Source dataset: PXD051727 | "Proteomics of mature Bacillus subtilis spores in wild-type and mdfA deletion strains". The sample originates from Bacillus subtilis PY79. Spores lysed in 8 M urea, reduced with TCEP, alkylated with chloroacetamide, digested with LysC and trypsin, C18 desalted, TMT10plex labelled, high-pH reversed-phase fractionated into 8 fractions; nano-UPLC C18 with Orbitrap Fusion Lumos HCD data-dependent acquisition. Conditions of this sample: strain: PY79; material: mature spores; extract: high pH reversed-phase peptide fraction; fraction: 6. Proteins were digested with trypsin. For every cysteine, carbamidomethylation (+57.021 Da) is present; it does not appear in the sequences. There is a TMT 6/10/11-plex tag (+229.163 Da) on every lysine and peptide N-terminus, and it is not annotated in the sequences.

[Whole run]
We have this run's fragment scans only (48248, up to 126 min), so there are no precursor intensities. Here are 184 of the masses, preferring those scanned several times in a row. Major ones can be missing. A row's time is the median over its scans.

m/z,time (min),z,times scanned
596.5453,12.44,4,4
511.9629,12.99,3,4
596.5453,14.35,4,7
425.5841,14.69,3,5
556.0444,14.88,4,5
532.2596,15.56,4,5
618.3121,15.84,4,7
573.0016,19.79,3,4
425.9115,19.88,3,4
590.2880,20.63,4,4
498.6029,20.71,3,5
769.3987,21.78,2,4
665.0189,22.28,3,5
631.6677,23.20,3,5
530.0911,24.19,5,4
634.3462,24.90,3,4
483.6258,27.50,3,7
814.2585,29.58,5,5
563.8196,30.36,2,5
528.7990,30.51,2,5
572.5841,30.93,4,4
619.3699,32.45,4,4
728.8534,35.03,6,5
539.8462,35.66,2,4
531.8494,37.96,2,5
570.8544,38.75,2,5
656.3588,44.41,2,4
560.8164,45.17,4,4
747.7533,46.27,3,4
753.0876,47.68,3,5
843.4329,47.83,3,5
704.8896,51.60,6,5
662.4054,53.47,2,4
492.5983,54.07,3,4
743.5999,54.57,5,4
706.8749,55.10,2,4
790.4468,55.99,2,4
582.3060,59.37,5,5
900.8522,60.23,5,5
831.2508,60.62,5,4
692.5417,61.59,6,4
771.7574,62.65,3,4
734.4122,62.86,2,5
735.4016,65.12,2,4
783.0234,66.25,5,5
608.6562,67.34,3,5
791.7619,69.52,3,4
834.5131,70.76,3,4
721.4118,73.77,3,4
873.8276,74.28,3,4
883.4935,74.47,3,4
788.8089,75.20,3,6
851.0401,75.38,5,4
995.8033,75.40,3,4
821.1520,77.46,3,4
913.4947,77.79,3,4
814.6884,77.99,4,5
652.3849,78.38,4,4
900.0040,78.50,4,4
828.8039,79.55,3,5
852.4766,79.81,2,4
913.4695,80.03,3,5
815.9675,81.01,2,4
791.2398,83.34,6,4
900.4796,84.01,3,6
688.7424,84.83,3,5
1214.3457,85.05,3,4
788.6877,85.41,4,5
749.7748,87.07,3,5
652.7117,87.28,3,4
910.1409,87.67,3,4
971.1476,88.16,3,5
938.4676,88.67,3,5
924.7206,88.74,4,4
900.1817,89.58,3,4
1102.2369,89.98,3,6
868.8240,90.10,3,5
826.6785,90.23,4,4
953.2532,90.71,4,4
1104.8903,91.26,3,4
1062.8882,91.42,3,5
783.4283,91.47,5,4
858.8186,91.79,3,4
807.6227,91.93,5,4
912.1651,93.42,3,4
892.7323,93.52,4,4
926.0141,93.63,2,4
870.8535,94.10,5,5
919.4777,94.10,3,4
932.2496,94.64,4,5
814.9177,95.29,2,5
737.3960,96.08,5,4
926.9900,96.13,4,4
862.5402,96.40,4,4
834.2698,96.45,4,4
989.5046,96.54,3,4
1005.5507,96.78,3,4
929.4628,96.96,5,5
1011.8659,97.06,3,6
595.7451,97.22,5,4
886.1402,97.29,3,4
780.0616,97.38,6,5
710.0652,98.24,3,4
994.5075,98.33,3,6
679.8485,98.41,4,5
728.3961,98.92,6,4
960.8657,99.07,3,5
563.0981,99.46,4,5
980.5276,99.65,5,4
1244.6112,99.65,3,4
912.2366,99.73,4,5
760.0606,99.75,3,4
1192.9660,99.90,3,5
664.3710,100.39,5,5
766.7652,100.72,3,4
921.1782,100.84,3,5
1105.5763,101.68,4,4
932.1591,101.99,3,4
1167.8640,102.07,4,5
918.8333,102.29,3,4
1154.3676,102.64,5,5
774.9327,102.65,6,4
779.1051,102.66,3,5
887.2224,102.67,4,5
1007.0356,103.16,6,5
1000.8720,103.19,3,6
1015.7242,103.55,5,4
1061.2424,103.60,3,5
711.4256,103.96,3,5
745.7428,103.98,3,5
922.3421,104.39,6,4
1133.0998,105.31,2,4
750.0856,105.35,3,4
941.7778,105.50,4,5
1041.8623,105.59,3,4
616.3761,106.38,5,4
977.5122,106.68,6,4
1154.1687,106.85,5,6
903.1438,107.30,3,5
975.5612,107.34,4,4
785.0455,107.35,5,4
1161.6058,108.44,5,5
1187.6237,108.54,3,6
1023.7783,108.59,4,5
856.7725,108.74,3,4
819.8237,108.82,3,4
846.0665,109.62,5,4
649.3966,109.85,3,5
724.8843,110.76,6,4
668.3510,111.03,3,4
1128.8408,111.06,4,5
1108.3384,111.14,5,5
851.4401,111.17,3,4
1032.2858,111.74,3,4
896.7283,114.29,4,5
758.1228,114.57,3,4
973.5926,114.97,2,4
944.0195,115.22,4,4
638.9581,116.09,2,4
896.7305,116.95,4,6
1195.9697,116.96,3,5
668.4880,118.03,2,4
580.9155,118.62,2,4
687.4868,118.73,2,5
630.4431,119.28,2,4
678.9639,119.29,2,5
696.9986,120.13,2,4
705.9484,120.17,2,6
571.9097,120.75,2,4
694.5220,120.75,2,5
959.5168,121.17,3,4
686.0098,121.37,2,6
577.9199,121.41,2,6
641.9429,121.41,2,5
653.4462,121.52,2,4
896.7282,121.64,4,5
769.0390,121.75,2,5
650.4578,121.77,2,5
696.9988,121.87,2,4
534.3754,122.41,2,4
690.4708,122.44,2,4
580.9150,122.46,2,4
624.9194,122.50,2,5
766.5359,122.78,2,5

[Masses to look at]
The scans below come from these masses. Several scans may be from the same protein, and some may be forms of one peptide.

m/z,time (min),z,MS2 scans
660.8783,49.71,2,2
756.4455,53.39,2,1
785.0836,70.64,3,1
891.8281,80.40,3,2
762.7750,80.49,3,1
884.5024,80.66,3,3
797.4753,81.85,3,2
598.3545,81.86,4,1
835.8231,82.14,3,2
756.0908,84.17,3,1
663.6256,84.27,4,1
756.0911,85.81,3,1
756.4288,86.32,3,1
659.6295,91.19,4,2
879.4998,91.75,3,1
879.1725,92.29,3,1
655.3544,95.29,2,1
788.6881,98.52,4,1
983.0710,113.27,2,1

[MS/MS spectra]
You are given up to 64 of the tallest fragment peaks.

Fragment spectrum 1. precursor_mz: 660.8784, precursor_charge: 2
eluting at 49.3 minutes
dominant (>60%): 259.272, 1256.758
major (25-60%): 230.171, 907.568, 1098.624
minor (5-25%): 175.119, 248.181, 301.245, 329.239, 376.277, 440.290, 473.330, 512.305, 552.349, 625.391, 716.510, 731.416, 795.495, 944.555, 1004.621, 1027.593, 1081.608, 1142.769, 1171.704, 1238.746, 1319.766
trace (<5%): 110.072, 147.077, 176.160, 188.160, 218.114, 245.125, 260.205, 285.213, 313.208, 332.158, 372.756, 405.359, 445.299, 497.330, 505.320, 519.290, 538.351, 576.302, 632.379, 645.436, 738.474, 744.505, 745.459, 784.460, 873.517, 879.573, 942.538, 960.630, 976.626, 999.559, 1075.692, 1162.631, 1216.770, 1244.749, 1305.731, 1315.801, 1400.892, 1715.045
Fragment matches: 175.12: y(1)+ +R, 519.29: y(5)+, 632.38: y(6)+ +L, 745.46: y(7)+ +I, 873.52: y(8)+ +Q, 944.56: y(9)+ +A, 576.30: b(3)+ +M(+15.99)AQ, 245.13: y(2)-NH3+, 332.16: y(3)-NH3+, 512.31: b(3)-CH4SO+, 625.39: b(4)-CH4SO+, 738.47: b(5)-CH4SO+, 784.46: b(5)-H2O+, 795.50: b(6)-CH4SO+, 230.17: tag ion
Candidate peptides:
1) M(+15.99)AQILGLSSR (confidence 90%)
From: Maltose-6'-phosphate glucosidase (glvA, P54716)

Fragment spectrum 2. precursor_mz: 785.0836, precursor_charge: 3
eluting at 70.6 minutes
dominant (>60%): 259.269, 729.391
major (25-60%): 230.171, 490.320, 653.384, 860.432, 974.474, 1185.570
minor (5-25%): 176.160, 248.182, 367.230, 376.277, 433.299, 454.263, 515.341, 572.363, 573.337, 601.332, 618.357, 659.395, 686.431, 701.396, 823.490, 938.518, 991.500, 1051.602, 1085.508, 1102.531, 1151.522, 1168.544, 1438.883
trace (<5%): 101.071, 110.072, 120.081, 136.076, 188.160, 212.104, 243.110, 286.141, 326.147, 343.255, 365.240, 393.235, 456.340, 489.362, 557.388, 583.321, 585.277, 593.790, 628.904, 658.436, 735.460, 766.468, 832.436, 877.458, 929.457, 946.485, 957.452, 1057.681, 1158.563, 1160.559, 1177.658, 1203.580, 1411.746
Fragment matches: 376.28: y(1)+ +K, 433.30: y(2)+ +G, 490.32: y(3)+ +G, 653.38: y(4)+ +Y, 766.47: y(5)+ +L, 823.49: y(6)+ +G, 938.52: y(7)+ +D, 1051.60: y(8)+ +L, 367.23: b(1)+ +H, 454.26: b(2)+ +S, 601.33: b(3)+ +F, 729.39: b(4)+ +Q, 860.43: b(5)+ +M, 974.47: b(6)+ +N, 1102.53: b(7)+ +Q, 1203.58: b(8)+ +T, 583.32: b(3)-H2O+, 957.45: b(6)-NH3+, 1085.51: b(7)-NH3+, 1185.57: b(8)-H2O+, 573.34: a(3)+, 701.40: a(4)+, 832.44: a(5)+, 946.49: a(6)+, 243.11: internal-NQ, 286.14: internal-LDG, 101.07: imm Q, 110.07: imm H, 120.08: imm F, 136.08: imm Y, 230.17: tag ion
Candidate peptides:
1) HSFQMNQTVLDGLYGGK (confidence 99%)
From: 3-methyl-2-oxobutanoate hydroxymethyltransferase (panB, P52996)

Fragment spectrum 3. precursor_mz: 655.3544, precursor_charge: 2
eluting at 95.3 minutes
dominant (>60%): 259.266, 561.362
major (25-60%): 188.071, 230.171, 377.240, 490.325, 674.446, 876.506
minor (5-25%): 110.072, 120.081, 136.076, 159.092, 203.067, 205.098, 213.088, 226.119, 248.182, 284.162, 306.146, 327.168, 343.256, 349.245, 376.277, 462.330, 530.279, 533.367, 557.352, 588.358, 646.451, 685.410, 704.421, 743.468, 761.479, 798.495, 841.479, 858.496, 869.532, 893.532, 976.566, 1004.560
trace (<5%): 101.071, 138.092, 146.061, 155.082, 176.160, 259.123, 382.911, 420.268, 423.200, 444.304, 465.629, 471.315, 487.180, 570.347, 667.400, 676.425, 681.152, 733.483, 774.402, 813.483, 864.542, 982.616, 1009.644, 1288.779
Fragment matches: 205.10: y(1)+ +W, 306.15: y(2)+ +T, 377.24: b(1)+ +F, 490.33: b(2)+ +L, 561.36: b(3)+ +A, 674.45: b(4)+ +L, 761.48: b(5)+ +S, 876.51: b(6)+ +D, 1004.56: b(7)+ +Q, 743.47: b(5)-H2O+, 858.50: b(6)-H2O+, 349.25: a(1)+, 462.33: a(2)+, 533.37: a(3)+, 646.45: a(4)+, 733.48: a(5)+, 976.57: a(7)+, 203.07: internal-SD, 101.07: imm Q, 120.08: imm F, 159.09: imm W, 230.17: tag ion
Candidate peptides:
1) FLALSDQTW (confidence 99%)
From: DNA-directed RNA polymerase subunit delta (rpoE, P12464)

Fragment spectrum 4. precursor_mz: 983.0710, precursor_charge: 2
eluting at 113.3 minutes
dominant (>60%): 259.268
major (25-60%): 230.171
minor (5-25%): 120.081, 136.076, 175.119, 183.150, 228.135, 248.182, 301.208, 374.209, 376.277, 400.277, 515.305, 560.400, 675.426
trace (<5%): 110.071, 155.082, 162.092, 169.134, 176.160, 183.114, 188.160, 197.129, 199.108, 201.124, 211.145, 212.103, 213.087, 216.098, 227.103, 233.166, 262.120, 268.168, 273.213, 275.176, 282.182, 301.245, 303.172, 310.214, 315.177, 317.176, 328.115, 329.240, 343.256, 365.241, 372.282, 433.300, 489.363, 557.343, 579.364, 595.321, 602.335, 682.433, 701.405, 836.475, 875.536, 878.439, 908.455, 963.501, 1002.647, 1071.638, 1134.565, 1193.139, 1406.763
Fragment matches: 376.28: y(1)+ +K, 489.36: y(2)+ +L, 560.40: y(3)+ +A, 675.43: y(4)+ +D, 1002.65: y(7)+ +TIL, 301.21: b(1)+ +A, 400.28: b(2)+ +V, 515.31: b(3)+ +D, 602.34: b(4)+ +S, 701.41: b(5)+ +V, 963.50: b(7)+ +FD, 273.21: a(1)+, 372.28: a(2)+, 120.08: imm F, 230.17: tag ion
Candidate peptides:
1) AVDSVFDTILDALK (confidence 99%)
From: DNA-binding protein HU 1 (hbs, P08821)

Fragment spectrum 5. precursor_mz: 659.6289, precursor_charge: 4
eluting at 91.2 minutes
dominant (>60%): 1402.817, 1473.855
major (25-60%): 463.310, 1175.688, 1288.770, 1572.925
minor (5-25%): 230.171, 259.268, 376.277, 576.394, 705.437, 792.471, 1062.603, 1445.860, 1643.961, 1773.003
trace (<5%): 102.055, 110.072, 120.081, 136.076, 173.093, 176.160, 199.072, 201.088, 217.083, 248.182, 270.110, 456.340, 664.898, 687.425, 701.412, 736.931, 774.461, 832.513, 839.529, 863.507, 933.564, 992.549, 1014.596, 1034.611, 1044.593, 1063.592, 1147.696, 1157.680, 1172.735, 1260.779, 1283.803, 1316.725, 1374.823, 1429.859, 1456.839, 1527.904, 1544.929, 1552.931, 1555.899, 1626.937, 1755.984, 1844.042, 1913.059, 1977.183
Fragment matches: 376.28: y(1)+ +K, 463.31: y(2)+ +S, 576.39: y(3)+ +L, 705.44: y(4)+ +E, 792.47: y(5)+ +S, 863.51: y(6)+ +A, 992.55: y(7)+ +E, 1063.59: y(8)+ +A, 832.51: b(3)+ +MNK, 933.56: b(4)+ +T, 1062.60: b(5)+ +E, 1175.69: b(6)+ +L, 1288.77: b(7)+ +I, 1402.82: b(8)+ +N, 1473.86: b(9)+ +A, 1572.93: b(10)+ +V, 1643.96: b(11)+ +A, 1773.00: b(12)+ +E, 1844.04: b(13)+ +A, 687.43: y(4)-H2O+, 774.46: y(5)-H2O+, 1044.59: b(5)-H2O+, 1157.68: b(6)-H2O+, 1456.84: b(9)-NH3+, 1555.90: b(10)-NH3+, 1626.94: b(11)-NH3+, 1755.98: b(12)-NH3+, 1913.06: b(14)-H2O+, 1034.61: a(5)+, 1147.70: a(6)+, 1260.78: a(7)+, 1374.82: a(8)+, 1445.86: a(9)+, 1544.93: a(10)+, 173.09: internal-AE-CO, 199.07: internal-SE-H2O, 201.09: internal-AE, 217.08: internal-SE, 102.06: imm E, 230.17: tag ion
Candidate peptides:
1) MNKTELINAVAEASELSK (confidence 99%)
From: DNA-binding protein HU 1 (hbs, P08821)

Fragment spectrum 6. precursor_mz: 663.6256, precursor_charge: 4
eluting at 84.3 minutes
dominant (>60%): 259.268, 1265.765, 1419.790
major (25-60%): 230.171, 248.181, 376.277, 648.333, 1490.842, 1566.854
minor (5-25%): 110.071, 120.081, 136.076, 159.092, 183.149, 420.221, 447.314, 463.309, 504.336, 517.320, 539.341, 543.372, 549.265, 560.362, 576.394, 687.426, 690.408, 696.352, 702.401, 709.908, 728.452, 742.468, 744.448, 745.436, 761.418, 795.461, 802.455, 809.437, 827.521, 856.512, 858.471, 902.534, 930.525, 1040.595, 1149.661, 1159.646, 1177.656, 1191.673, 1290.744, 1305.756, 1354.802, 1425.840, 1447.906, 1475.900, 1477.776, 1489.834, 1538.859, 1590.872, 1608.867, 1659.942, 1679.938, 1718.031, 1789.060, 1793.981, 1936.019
Relative to scan 5, the neutral mass is about 15.99 Da heavier. The peaks in common include that scan's y(1)+, y(2)+ and y(3)+. Shifted by that mass: that scan's b(6)+ to 1191.67, b(9)+ to 1489.83, b(11)+ to 1659.94.
Fragment matches: 376.28: y(1)+ +K, 463.31: y(2)+ +S, 576.39: y(3)+ +L, 1191.67: b(6)+, 709.91: b(8)++ +IN, 1489.83: b(9)+ +A, 745.44: b(9)++, 1659.94: b(11)+ +VA, 930.53: b(13)++ +EA, 687.43: y(4)-H2O+, 230.17: tag ion
Candidate peptides:
1) M(+15.99)NKTELINAVAEASELSK (confidence 90%)
From: DNA-binding protein HU 1 (hbs, P08821)

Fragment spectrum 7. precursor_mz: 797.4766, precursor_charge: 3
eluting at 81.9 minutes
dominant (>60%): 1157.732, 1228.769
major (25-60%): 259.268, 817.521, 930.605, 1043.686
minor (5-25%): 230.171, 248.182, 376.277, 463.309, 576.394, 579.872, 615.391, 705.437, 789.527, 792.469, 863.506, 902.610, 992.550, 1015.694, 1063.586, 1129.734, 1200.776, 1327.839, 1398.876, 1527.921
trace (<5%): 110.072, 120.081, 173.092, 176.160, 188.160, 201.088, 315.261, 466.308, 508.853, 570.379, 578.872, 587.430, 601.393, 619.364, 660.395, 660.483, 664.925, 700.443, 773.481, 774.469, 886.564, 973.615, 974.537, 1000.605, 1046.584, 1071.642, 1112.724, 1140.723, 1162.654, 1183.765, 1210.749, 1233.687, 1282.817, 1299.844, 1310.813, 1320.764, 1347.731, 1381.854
Against scan 5, the neutral mass is about 245.08 Da lighter. Recurring here: scan 5's y(1)+, y(2)+, y(3)+, y(4)+, y(5)+, y(6)+, y(7)+ and y(8)+. Moved by the same mass: that scan's b(3)+ to 587.43 (b(1)+ here), b(5)+ to 817.52 (b(3)+ here), b(6)+ to 930.61 (b(4)+ here), b(7)+ to 1043.69 (b(5)+ here), b(8)+ to 1157.73 (b(6)+ here).
Fragment matches: 376.28: y(1)+ +K, 463.31: y(2)+ +S, 576.39: y(3)+ +L, 705.44: y(4)+ +E, 792.47: y(5)+ +S, 863.51: y(6)+ +A, 992.55: y(7)+ +E, 1063.59: y(8)+ +A, 1162.65: y(9)+ +V, 1233.69: y(10)+ +A, 1347.73: y(11)+ +N, 587.43: b(1)+ +K, 817.52: b(3)+ +TE, 930.61: b(4)+ +L, 1043.69: b(5)+ +I, 1157.73: b(6)+ +N, 1228.77: b(7)+ +A, 1327.84: b(8)+ +V, 1398.88: b(9)+ +A, 1527.92: b(10)+ +E, 974.54: y(7)-H2O+, 1210.75: b(7)-H2O+, 1310.81: b(8)-NH3+, 1381.85: b(9)-NH3+, 660.48: a(2)+, 789.53: a(3)+, 902.61: a(4)+, 1015.69: a(5)+, 1129.73: a(6)+, 1200.78: a(7)+, 1299.84: a(8)+, 173.09: internal-AE-CO, 201.09: internal-AE, 230.17: tag ion
Candidate peptides:
1) KTELINAVAEASELSK (confidence 99%)
From: DNA-binding protein HU 1 (hbs, P08821)

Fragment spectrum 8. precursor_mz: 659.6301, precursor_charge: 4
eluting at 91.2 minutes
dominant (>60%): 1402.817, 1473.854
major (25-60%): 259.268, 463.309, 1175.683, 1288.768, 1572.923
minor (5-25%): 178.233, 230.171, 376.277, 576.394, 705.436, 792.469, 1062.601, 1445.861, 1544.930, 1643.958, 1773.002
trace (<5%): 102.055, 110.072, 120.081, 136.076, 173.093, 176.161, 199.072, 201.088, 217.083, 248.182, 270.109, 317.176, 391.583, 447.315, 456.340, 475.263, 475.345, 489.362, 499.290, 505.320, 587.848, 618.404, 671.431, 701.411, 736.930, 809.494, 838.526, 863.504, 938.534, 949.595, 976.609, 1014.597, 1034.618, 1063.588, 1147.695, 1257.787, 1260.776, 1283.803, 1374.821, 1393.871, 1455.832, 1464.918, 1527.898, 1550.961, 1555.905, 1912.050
The same precursor as scan 5 and at about the same time. The peaks in common include scan 5's b(12)+, y(1)+, y(2)+, y(3)+, y(4)+, y(5)+, y(6)+ and y(8)+.
Fragment matches: 376.28: y(1)+ +K, 463.31: y(2)+ +S, 576.39: y(3)+ +L, 705.44: y(4)+ +E, 792.47: y(5)+ +S, 863.50: y(6)+ +A, 1063.59: y(8)+ +AE, 1062.60: b(5)+, 1175.68: b(6)+ +L, 1288.77: b(7)+ +I, 1402.82: b(8)+ +N, 1473.85: b(9)+ +A, 1572.92: b(10)+ +V, 1643.96: b(11)+ +A, 1773.00: b(12)+ +E, 1455.83: b(9)-H2O+, 1555.91: b(10)-NH3+, 1147.70: a(6)+, 1260.78: a(7)+, 1374.82: a(8)+, 1445.86: a(9)+, 1544.93: a(10)+, 173.09: internal-AE-CO, 199.07: internal-SE-H2O, 201.09: internal-AE, 217.08: internal-SE, 102.06: imm E, 230.17: tag ion
Candidate peptides:
1) MNKTELINAVAEASELSK (confidence 99%)
From: DNA-binding protein HU 1 (hbs, P08821)

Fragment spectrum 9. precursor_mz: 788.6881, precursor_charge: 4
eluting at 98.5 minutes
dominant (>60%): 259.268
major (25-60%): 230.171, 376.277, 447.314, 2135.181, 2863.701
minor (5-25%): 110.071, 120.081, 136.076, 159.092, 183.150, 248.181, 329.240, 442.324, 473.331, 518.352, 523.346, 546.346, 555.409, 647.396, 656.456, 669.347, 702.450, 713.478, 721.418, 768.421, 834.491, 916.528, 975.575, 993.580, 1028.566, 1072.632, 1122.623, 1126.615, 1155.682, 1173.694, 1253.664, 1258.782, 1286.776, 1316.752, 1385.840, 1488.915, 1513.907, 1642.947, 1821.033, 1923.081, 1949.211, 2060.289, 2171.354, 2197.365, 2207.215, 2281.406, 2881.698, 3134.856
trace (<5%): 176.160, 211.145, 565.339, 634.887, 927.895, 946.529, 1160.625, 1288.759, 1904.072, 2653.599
Fragment matches: 376.28: y(1)+ +K, 447.31: y(2)+ +A, 518.35: y(3)+ +A, 647.40: y(4)+ +E, 329.24: b(1)+ +V, 442.32: b(2)+ +L, 555.41: b(3)+ +I, 656.46: b(4)+ +T, 713.48: b(5)+ +G, 975.58: b(7)+ +FD, 1072.63: b(8)+ +P, 1821.03: b(12)+, 2135.18: b(15)+ +TVN, 1904.07: b(13)-H2O+, 120.08: imm F, 159.09: imm W, 230.17: tag ion
Candidate peptides:
1) VLITGFDPFDKETVNPSWEAAK (confidence 99%)
From: Pyrrolidone-carboxylate peptidase (pcp, P28618)

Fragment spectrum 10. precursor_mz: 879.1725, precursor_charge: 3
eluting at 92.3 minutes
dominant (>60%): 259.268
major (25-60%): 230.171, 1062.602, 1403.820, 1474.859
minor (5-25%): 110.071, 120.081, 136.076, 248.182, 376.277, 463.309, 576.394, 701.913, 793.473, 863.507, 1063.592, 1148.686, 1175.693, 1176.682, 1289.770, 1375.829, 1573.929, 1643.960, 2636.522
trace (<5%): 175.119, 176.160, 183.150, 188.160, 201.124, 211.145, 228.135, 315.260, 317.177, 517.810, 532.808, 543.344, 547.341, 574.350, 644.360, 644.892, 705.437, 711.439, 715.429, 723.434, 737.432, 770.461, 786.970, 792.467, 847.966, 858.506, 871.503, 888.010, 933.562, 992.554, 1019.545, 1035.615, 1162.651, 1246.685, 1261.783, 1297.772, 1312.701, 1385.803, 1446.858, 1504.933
The same neutral mass as scan 8, at another charge. Recurring here: that scan's b(11)+, y(1)+, y(2)+, y(3)+, y(4)+, y(5)+, y(6)+ and y(8)+.
Fragment matches: 376.28: y(1)+ +K, 463.31: y(2)+ +S, 576.39: y(3)+ +L, 705.44: y(4)+ +E, 792.47: y(5)+ +S, 863.51: y(6)+ +A, 992.55: y(7)+ +E, 1063.59: y(8)+ +A, 1162.65: y(9)+ +V, 933.56: b(4)+, 1062.60: b(5)+ +E, 1175.69: b(6)+ +L, 644.89: b(7)++ +I, 701.91: b(8)++ +N, 737.43: b(9)++ +A, 786.97: b(10)++ +V, 1643.96: b(11)+ +A, 1385.80: b(8)-NH3+, 230.17: tag ion
Candidate peptides:
1) MNKTELINAVAEASELSK (confidence 99%)
From: DNA-binding protein HU 1 (hbs, P08821)

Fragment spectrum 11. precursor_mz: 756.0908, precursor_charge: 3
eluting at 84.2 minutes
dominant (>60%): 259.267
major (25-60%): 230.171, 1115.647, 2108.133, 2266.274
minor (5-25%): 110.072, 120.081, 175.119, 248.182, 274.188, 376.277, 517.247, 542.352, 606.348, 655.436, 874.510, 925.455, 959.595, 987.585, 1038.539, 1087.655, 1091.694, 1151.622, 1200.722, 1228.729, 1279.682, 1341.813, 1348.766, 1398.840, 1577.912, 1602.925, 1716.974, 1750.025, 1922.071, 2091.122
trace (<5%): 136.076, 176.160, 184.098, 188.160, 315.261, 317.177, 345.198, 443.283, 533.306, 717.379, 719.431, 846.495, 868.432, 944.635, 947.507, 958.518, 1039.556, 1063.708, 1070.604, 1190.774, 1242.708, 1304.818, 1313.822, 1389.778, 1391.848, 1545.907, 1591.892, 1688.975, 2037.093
Fragment matches: 175.12: y(1)+ +R, 274.19: y(2)+ +V, 868.43: y(7)+, 925.46: y(8)+ +G, 1038.54: y(9)+ +I, 1151.62: y(10)+ +L, 1279.68: y(11)+ +Q, 1750.03: y(13)+ +KI, 1922.07: y(15)+ +GD, 345.20: b(1)+ +N(+0.98), 517.25: b(3)+ +GD, 874.51: b(4)+ +K, 987.59: b(5)+ +I, 1115.65: b(6)+ +Q, 1228.73: b(7)+ +L, 1341.81: b(8)+ +I, 1398.84: b(9)+ +G, 1545.91: b(10)+ +F, 1602.93: b(11)+ +G, 1716.97: b(12)+ +N, 959.60: a(5)+, 1087.66: a(6)+, 1313.82: a(8)+, 1688.98: a(12)+, 2266.27: p+, 120.08: imm F, 230.17: tag ion
Candidate peptides:
1) N(+0.98)GDKIQLIGFGNFEVR (confidence 99%)
From: DNA-binding protein HU 1 (hbs, P08821)

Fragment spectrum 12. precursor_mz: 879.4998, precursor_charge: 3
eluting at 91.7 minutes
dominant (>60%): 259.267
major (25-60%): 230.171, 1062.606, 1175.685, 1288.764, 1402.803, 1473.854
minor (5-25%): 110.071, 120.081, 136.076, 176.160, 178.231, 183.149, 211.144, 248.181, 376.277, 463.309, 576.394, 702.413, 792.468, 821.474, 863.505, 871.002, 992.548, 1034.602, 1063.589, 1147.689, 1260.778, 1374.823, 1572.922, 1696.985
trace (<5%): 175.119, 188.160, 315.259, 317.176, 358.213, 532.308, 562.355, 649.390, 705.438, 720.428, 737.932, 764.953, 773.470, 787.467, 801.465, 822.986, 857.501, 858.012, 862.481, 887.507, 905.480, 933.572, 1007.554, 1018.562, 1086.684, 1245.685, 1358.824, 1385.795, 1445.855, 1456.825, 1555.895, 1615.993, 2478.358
Relative to scan 10, the neutral mass is about 0.98 Da heavier. Recurring here: that scan's y(1)+, y(2)+, y(3)+, y(4)+, y(5)+, y(6)+, y(7)+ and y(8)+. Moved by the same mass, divided by the ion's charge: that scan's b(8)++ to 702.41, b(9)++ to 737.93, b(10)++ to 787.47.
Fragment matches: 376.28: y(1)+ +K, 463.31: y(2)+ +S, 576.39: y(3)+ +L, 705.44: y(4)+ +E, 792.47: y(5)+ +S, 863.51: y(6)+ +A, 992.55: y(7)+ +E, 1063.59: y(8)+ +A, 933.57: b(4)+, 1062.61: b(5)+ +E, 1175.69: b(6)+ +L, 1288.76: b(7)+ +I, 702.41: b(8)++ +N(+0.98), 737.93: b(9)++ +A, 787.47: b(10)++ +V, 822.99: b(11)++ +A, 887.51: b(12)++ +E, 1385.80: b(8)-H2O+, 1456.83: b(9)-H2O+, 1555.90: b(10)-H2O+, 1147.69: a(6)+, 1260.78: a(7)+, 230.17: tag ion
Candidate peptides:
1) MNKTELIN(+0.98)AVAEASELSK (confidence 65%)
2) MNKTELINAVAEASELSK selected as M+1 (confidence 20%)
From: DNA-binding protein HU 1 (hbs, P08821)

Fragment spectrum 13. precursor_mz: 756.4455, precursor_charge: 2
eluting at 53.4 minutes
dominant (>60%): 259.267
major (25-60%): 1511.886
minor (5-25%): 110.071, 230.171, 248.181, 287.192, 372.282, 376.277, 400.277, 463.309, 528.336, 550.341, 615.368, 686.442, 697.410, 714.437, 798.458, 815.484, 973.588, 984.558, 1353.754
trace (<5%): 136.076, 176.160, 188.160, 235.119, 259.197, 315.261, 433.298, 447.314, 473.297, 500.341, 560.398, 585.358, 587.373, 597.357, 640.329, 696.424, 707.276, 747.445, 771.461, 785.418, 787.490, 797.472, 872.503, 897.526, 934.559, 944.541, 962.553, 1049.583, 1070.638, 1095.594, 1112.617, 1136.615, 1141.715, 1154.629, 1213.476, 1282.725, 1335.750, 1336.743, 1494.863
Fragment matches: 376.28: y(1)+ +K, 463.31: y(2)+ +S, 550.34: y(3)+ +S, 697.41: y(4)+ +F, 798.46: y(5)+ +T, 897.53: y(6)+ +V, 984.56: y(7)+ +S, 1112.62: y(8)+ +Q, 287.19: b(1)+ +G, 400.28: b(2)+ +I, 528.34: b(3)+ +Q, 615.37: b(4)+ +S, 714.44: b(5)+ +V, 815.48: b(6)+ +T, 962.55: b(7)+ +F, 1049.58: b(8)+ +S, 1136.62: b(9)+ +S, 1095.59: y(8)-NH3+, 597.36: b(4)-H2O+, 696.42: b(5)-H2O+, 797.47: b(6)-H2O+, 944.54: b(7)-H2O+, 259.20: a(1)+, 372.28: a(2)+, 500.34: a(3)+, 587.37: a(4)+, 686.44: a(5)+, 787.49: a(6)+, 934.56: a(7)+, 747.45: p-H2O++, 1511.89: p+, 230.17: tag ion
Candidate peptides:
1) GIQSVTFSSK (confidence 99%)
From: Cell division protein FtsX (ftsX, O34876)

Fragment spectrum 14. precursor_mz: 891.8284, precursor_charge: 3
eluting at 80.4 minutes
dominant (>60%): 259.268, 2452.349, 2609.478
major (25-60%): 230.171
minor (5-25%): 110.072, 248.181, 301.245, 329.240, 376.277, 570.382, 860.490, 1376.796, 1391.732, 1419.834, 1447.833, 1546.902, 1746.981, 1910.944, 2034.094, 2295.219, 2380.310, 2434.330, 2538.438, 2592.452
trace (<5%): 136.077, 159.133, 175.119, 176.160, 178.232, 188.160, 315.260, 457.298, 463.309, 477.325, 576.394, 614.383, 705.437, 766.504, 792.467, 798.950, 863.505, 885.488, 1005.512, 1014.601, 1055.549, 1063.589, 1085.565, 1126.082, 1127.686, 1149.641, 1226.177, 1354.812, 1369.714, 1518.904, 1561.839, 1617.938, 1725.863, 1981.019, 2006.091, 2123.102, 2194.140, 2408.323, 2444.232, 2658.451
Fragment matches: 376.28: y(1)+ +K, 463.31: y(2)+ +S, 576.39: y(3)+ +L, 705.44: y(4)+ +E, 792.47: y(5)+ +S, 863.51: y(6)+ +A, 1085.57: y(8)+ +AE(+21.98), 1369.71: y(11)+ +NAV, 1014.60: b(5)-CH4SO+, 1127.69: b(6)-CH4SO+, 1354.81: b(8)-CH4SO+, 1746.98: b(12)-CH4SO+, 2034.09: b(15)-CH4SO+, 2194.14: b(16)-NH3+, 230.17: tag ion
Candidate peptides:
1) M(+15.99)NKTELINAVAEASELSK plus a sodium ion in place of a proton (+21.982 Da), site not determined (confidence 40%)
From: DNA-binding protein HU 1 (hbs, P08821), if the peptide is right

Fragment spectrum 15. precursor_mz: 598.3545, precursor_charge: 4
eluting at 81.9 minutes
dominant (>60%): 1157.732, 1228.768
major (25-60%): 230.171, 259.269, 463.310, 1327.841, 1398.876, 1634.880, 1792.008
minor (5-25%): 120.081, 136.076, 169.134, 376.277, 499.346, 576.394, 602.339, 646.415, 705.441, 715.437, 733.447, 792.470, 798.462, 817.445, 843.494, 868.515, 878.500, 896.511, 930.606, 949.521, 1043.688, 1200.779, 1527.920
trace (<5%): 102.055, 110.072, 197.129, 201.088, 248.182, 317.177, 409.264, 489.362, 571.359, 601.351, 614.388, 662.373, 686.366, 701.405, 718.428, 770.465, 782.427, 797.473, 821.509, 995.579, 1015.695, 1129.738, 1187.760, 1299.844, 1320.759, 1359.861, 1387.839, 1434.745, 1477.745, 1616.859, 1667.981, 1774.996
Same neutral mass as scan 7, in a different charge state and at about the same time. Recurring here: scan 7's b(8)+, b(9)+, b(10)+, y(1)+, y(2)+, y(3)+, y(4)+ and y(5)+.
Fragment matches: 376.28: y(1)+ +K, 463.31: y(2)+ +S, 576.39: y(3)+ +L, 705.44: y(4)+ +E, 792.47: y(5)+ +S, 409.26: b(3)++ +KTE, 930.61: b(4)+ +L, 1043.69: b(5)+ +I, 1157.73: b(6)+ +N, 1228.77: b(7)+ +A, 1327.84: b(8)+ +V, 1398.88: b(9)+ +A, 1527.92: b(10)+ +E, 843.49: b(12)++ +AS, 1667.98: b(12)-H2O+, 1015.70: a(5)+, 1129.74: a(6)+, 1200.78: a(7)+, 1299.84: a(8)+, 797.47: p+++, 201.09: internal-AE, 102.06: imm E, 230.17: tag ion
Candidate peptides:
1) KTELINAVAEASELSK (confidence 99%)
From: DNA-binding protein HU 1 (hbs, P08821)

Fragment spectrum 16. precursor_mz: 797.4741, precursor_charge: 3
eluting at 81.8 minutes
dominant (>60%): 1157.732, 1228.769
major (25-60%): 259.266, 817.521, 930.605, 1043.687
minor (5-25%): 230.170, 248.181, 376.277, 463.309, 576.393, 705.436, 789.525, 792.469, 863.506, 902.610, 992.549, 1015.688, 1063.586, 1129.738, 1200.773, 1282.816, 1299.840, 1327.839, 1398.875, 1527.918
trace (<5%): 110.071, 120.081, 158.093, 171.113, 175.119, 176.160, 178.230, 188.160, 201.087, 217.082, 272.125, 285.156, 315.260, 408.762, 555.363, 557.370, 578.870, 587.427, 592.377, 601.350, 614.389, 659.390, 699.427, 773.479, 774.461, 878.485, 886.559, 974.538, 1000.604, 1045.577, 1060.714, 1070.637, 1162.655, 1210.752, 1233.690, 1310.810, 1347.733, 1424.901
Same precursor as scan 7 and at about the same time. The peaks in common include that scan's y(4)+, y(5)+, y(6)+, y(7)+, y(8)+, y(9)+, y(10)+ and y(11)+.
Fragment matches: 376.28: y(1)+ +K, 463.31: y(2)+ +S, 576.39: y(3)+ +L, 705.44: y(4)+ +E, 792.47: y(5)+ +S, 863.51: y(6)+ +A, 992.55: y(7)+ +E, 1063.59: y(8)+ +A, 1162.66: y(9)+ +V, 1233.69: y(10)+ +A, 1347.73: y(11)+ +N, 587.43: b(1)+ +K, 817.52: b(3)+ +TE, 930.61: b(4)+ +L, 1043.69: b(5)+ +I, 1157.73: b(6)+ +N, 1228.77: b(7)+ +A, 1327.84: b(8)+ +V, 1398.88: b(9)+ +A, 1527.92: b(10)+ +E, 774.46: y(5)-H2O+, 974.54: y(7)-H2O+, 1045.58: y(8)-H2O+, 1210.75: b(7)-H2O+, 1310.81: b(8)-NH3+, 789.53: a(3)+, 902.61: a(4)+, 1015.69: a(5)+, 1129.74: a(6)+, 1200.77: a(7)+, 1299.84: a(8)+, 171.11: internal-AV, 201.09: internal-AE, 217.08: internal-SE, 272.13: internal-AEA, 285.16: internal-NAV, 230.17: tag ion
Candidate peptides:
1) KTELINAVAEASELSK (confidence 99%)
From: DNA-binding protein HU 1 (hbs, P08821)

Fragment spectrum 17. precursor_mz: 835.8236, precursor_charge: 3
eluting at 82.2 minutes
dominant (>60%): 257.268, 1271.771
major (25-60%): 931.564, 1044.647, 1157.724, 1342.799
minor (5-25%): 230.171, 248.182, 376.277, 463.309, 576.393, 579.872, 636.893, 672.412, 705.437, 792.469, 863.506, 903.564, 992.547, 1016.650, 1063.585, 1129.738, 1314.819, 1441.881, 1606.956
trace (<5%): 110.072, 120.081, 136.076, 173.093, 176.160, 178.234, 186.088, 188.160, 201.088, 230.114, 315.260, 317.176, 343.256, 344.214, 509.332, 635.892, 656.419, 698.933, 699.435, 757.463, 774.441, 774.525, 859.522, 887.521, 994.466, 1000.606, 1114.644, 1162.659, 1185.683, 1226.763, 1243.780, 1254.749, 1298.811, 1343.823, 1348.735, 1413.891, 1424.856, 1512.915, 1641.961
Fragment matches: 376.28: y(1)+ +K, 463.31: y(2)+ +S, 576.39: y(3)+ +L, 705.44: y(4)+ +E, 792.47: y(5)+ +S, 863.51: y(6)+ +A, 992.55: y(7)+ +E, 1063.59: y(8)+ +A, 1162.66: y(9)+ +V, 344.21: b(1)+ +N, 931.56: b(4)+ +KTE, 1044.65: b(5)+ +L, 1157.72: b(6)+ +I, 1271.77: b(7)+ +N, 1441.88: b(9)+ +AV, 1512.92: b(10)+ +A, 1641.96: b(11)+ +E, 1254.75: b(7)-NH3+, 1424.86: b(9)-NH3+, 774.53: a(3)+, 903.56: a(4)+, 1016.65: a(5)+, 1129.74: a(6)+, 1243.78: a(7)+, 1413.89: a(9)+, 173.09: internal-AE-CO, 186.09: internal-NA, 201.09: internal-AE, 230.17: tag ion
Candidate peptides:
1) NKTELINAVAEASELSK selected as M+1 (confidence 99%)
From: DNA-binding protein HU 1 (hbs, P08821)

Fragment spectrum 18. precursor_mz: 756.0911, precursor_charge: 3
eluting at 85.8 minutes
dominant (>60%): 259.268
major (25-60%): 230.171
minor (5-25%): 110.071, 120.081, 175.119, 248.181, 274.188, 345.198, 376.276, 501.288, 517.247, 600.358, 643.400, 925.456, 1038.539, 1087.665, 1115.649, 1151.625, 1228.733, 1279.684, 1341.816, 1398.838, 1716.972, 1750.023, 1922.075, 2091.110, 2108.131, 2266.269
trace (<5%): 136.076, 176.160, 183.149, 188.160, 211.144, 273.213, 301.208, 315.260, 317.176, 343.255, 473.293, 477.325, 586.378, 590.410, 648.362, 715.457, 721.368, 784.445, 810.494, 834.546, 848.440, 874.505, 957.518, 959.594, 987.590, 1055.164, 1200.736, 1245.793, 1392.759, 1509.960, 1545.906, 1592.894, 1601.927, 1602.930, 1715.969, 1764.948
Same precursor as scan 11, but 2 min later. Shared peaks include scan 11's y(1)+, y(2)+, y(8)+, y(9)+, y(10)+, y(11)+, y(13)+ and y(15)+.
Fragment matches: 175.12: y(1)+ +R, 274.19: y(2)+ +V, 721.37: y(6)+, 925.46: y(8)+ +GF, 1038.54: y(9)+ +I, 1151.63: y(10)+ +L, 1279.68: y(11)+ +Q, 1392.76: y(12)+ +I, 1750.02: y(13)+ +K, 1922.08: y(15)+ +GD, 345.20: b(1)+ +N(+0.98), 517.25: b(3)+ +GD, 874.51: b(4)+ +K, 987.59: b(5)+ +I, 1115.65: b(6)+ +Q, 1228.73: b(7)+ +L, 1341.82: b(8)+ +I, 1398.84: b(9)+ +G, 1545.91: b(10)+ +F, 1602.93: b(11)+ +G, 1716.97: b(12)+ +N, 959.59: a(5)+, 1200.74: a(7)+, 2266.27: p+, 586.38: internal-DKI, 643.40: internal-GDKI, 120.08: imm F, 230.17: tag ion
Candidate peptides:
1) N(+0.98)GDKIQLIGFGNFEVR (confidence 99%)
From: DNA-binding protein HU 1 (hbs, P08821)

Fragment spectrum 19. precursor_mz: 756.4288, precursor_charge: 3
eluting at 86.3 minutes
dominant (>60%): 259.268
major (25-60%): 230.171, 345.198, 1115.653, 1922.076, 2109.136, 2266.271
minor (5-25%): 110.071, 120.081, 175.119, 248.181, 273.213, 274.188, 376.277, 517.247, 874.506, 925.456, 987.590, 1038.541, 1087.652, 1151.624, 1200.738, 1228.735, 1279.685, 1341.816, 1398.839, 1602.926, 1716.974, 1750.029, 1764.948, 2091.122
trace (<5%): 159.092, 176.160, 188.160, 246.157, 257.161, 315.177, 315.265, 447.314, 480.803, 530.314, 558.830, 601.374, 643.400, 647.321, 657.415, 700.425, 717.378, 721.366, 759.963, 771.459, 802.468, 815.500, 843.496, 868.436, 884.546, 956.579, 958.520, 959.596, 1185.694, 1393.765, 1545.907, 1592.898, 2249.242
Fragment matches: 175.12: y(1)+ +R, 274.19: y(2)+ +V, 721.37: y(6)+, 868.44: y(7)+ +F, 925.46: y(8)+ +G, 1038.54: y(9)+ +I, 1151.62: y(10)+ +L, 1279.69: y(11)+ +Q, 1750.03: y(13)+ +KI, 1922.08: y(15)+ +GD, 345.20: b(1)+ +N(+0.98), 517.25: b(3)+ +GD, 874.51: b(4)+ +K, 987.59: b(5)+ +I, 1115.65: b(6)+ +Q, 1228.74: b(7)+ +L, 1341.82: b(8)+ +I, 1398.84: b(9)+ +G, 1545.91: b(10)+ +F, 1602.93: b(11)+ +G, 1716.97: b(12)+ +N, 257.16: y(2)-NH3+, 647.32: y(5)-NH3+, 959.60: a(5)+, 1087.65: a(6)+, 1200.74: a(7)+, 2266.27: p+, 530.31: internal-GDK, 643.40: internal-GDKI, 120.08: imm F, 230.17: tag ion
Candidate peptides:
1) N(+0.98)GDKIQLIGFGNFEVR selected as M+1 (confidence 90%)
From: DNA-binding protein HU 1 (hbs, P08821)

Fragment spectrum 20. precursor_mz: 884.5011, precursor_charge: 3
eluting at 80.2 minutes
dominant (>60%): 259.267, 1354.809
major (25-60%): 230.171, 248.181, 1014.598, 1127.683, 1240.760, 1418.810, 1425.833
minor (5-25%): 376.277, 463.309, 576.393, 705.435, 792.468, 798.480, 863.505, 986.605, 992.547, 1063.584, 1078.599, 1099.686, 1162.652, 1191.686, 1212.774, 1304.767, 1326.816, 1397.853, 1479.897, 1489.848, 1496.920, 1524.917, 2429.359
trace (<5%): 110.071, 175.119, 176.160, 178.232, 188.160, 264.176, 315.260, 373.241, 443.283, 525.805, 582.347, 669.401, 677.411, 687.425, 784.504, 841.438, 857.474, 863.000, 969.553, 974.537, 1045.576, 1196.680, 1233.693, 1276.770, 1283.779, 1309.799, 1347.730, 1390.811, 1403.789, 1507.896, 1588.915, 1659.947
Same neutral mass as scan 6, at another charge, but 4 min earlier. The peaks in common include that scan's b(6)+, b(9)+, b(11)+, y(1)+, y(2)+ and y(3)+.
Fragment matches: 376.28: y(1)+ +K, 463.31: y(2)+ +S, 576.39: y(3)+ +L, 705.44: y(4)+ +E, 792.47: y(5)+ +S, 863.51: y(6)+ +A, 992.55: y(7)+ +E, 1063.58: y(8)+ +A, 1162.65: y(9)+ +V, 1233.69: y(10)+ +A, 1347.73: y(11)+ +N, 1078.60: b(5)+, 1191.69: b(6)+ +L, 1304.77: b(7)+ +I, 1418.81: b(8)+ +N, 1489.85: b(9)+ +A, 1588.92: b(10)+ +V, 1659.95: b(11)+ +A, 687.43: y(4)-H2O+, 974.54: y(7)-H2O+, 1045.58: y(8)-H2O+, 784.50: b(3)-CH4SO+, 1014.60: b(5)-CH4SO+, 1127.68: b(6)-CH4SO+, 1354.81: b(8)-CH4SO+, 1524.92: b(10)-CH4SO+, 1276.77: a(7)+, 1390.81: a(8)+, 230.17: tag ion
Candidate peptides:
1) M(+15.99)NKTELINAVAEASELSK (confidence 99%)
From: DNA-binding protein HU 1 (hbs, P08821)

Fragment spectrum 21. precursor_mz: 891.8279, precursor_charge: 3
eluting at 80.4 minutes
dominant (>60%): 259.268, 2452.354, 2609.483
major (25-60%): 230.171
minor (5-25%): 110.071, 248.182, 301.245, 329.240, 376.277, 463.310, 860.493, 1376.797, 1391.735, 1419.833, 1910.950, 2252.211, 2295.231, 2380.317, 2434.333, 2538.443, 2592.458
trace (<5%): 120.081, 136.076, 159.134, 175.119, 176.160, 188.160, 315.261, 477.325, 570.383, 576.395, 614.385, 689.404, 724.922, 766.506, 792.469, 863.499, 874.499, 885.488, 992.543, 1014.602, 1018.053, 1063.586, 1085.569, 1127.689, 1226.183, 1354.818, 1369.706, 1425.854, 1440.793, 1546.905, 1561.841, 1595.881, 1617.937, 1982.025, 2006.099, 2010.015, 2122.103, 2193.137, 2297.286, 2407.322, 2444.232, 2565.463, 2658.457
Fragment matches: no assignments
Candidate peptides: no reliable match

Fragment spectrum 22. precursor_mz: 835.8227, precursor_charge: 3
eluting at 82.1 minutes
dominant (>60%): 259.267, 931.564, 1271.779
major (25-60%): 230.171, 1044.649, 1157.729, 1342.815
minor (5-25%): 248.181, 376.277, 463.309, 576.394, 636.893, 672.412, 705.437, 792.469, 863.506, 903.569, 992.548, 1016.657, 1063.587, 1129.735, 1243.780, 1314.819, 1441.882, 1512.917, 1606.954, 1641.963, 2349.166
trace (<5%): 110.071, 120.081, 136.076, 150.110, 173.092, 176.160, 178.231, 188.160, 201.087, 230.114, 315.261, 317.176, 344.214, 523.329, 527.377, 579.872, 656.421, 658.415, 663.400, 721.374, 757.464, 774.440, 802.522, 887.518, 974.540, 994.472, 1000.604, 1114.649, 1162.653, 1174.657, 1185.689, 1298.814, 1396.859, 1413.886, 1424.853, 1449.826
Fragment matches: 376.28: y(1)+ +K, 463.31: y(2)+ +S, 576.39: y(3)+ +L, 705.44: y(4)+ +E, 792.47: y(5)+ +S, 863.51: y(6)+ +A, 992.55: y(7)+ +E, 1063.59: y(8)+ +A, 1162.65: y(9)+ +V, 344.21: b(1)+ +N, 802.52: b(3)+ +KT, 931.56: b(4)+ +E, 1044.65: b(5)+ +L, 1157.73: b(6)+ +I, 1271.78: b(7)+ +N, 1342.82: b(8)+ +A, 1441.88: b(9)+ +V, 1512.92: b(10)+ +A, 1641.96: b(11)+ +E, 974.54: y(7)-H2O+, 663.40: b(8)-NH3++, 1424.85: b(9)-NH3+, 903.57: a(4)+, 1016.66: a(5)+, 1129.74: a(6)+, 1243.78: a(7)+, 1314.82: a(8)+, 1413.89: a(9)+, 173.09: internal-AE-CO, 201.09: internal-AE, 230.17: tag ion
Candidate peptides:
1) NKTELINAVAEASELSK selected as M+1 (confidence 99%)
From: DNA-binding protein HU 1 (hbs, P08821)

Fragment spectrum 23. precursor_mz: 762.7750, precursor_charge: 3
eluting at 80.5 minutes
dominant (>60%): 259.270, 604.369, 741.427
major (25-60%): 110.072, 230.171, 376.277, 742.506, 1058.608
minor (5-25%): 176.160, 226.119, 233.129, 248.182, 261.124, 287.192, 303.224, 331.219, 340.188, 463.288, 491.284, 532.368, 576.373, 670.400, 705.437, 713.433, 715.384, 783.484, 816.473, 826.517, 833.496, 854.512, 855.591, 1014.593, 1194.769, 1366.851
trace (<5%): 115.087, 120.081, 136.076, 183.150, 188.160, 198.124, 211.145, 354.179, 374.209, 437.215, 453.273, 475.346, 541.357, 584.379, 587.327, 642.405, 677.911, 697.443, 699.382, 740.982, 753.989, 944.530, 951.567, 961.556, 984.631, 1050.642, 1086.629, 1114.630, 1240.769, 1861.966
Fragment matches: 376.28: y(1)+ +K, 705.44: y(4)+ +TID, 833.50: y(5)+ +Q, 961.56: y(6)+ +Q, 1058.61: y(7)+ +P, 287.19: b(1)+ +G, 491.28: b(3)+ +GF, 604.37: b(4)+ +I, 741.43: b(5)+ +H, 854.51: b(6)+ +I, 951.57: b(7)+ +P, 1114.63: b(8)+ +Y, 816.47: y(5)-NH3+, 944.53: y(6)-NH3+, 463.29: a(3)+, 576.37: a(4)+, 713.43: a(5)+, 826.52: a(6)+, 1086.63: a(8)+, 183.15: internal-IP-CO, 198.12: internal-PQ-CO, 211.15: internal-IP, 226.12: internal-PQ, 233.13: internal-PY-CO, 261.12: internal-PY, 354.18: internal-PQQ, 374.21: internal-IPY, 110.07: imm H, 120.08: imm F, 136.08: imm Y, 230.17: tag ion
Candidate peptides:
1) GGFIHIPYIPQQTIDK selected as M+1 (confidence 99%)
From: Pyrrolidone-carboxylate peptidase (pcp, P28618)

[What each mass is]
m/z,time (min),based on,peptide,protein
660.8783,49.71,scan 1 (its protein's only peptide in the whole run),M(+15.99)AQILGLSSR,glvA (rests on one peptide)
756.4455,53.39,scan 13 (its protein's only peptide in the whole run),GIQSVTFSSK,ftsX (rests on one peptide)
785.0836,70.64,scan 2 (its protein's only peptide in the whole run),HSFQMNQTVLDGLYGGK,panB (rests on one peptide)
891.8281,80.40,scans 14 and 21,"M(+15.99)NKTELINAVAEASELSK plus a sodium ion in place of a proton (+21.982 Da), site not determined (only a guess)","hbs, if the peptide is right"
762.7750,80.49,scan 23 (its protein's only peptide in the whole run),GGFIHIPYIPQQTIDK selected as M+1,pcp (rests on one peptide)
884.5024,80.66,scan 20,M(+15.99)NKTELINAVAEASELSK,hbs
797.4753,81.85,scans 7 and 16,KTELINAVAEASELSK,hbs
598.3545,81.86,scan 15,KTELINAVAEASELSK,hbs
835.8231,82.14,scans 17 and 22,NKTELINAVAEASELSK selected as M+1,hbs
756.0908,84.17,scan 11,N(+0.98)GDKIQLIGFGNFEVR,hbs
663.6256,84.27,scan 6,M(+15.99)NKTELINAVAEASELSK,hbs
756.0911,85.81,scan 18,N(+0.98)GDKIQLIGFGNFEVR,hbs
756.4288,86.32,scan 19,N(+0.98)GDKIQLIGFGNFEVR selected as M+1,hbs
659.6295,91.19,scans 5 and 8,MNKTELINAVAEASELSK,hbs
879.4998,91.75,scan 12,MNKTELIN(+0.98)AVAEASELSK (uncertain),hbs
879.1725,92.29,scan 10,MNKTELINAVAEASELSK,hbs
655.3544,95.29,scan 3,FLALSDQTW,rpoE
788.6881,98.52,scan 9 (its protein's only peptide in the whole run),VLITGFDPFDKETVNPSWEAAK,pcp (rests on one peptide)
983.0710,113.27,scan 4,AVDSVFDTILDALK,hbs

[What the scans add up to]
- Scans 4, 5, 6, 7, 8, 10, 11, 12, 15, 16, 17, 18, 19, 20 and 22: 5 peptides of DNA-binding protein HU 1 (hbs, P08821). These scans cover residues 1-18 and 24-53 of its 92 residues. Scan 14 may belong here too.
- Scans 9 and 23: 2 peptides of Pyrrolidone-carboxylate peptidase (pcp, P28618). These scans cover residues 5-26 and 164-179 of its 215 residues.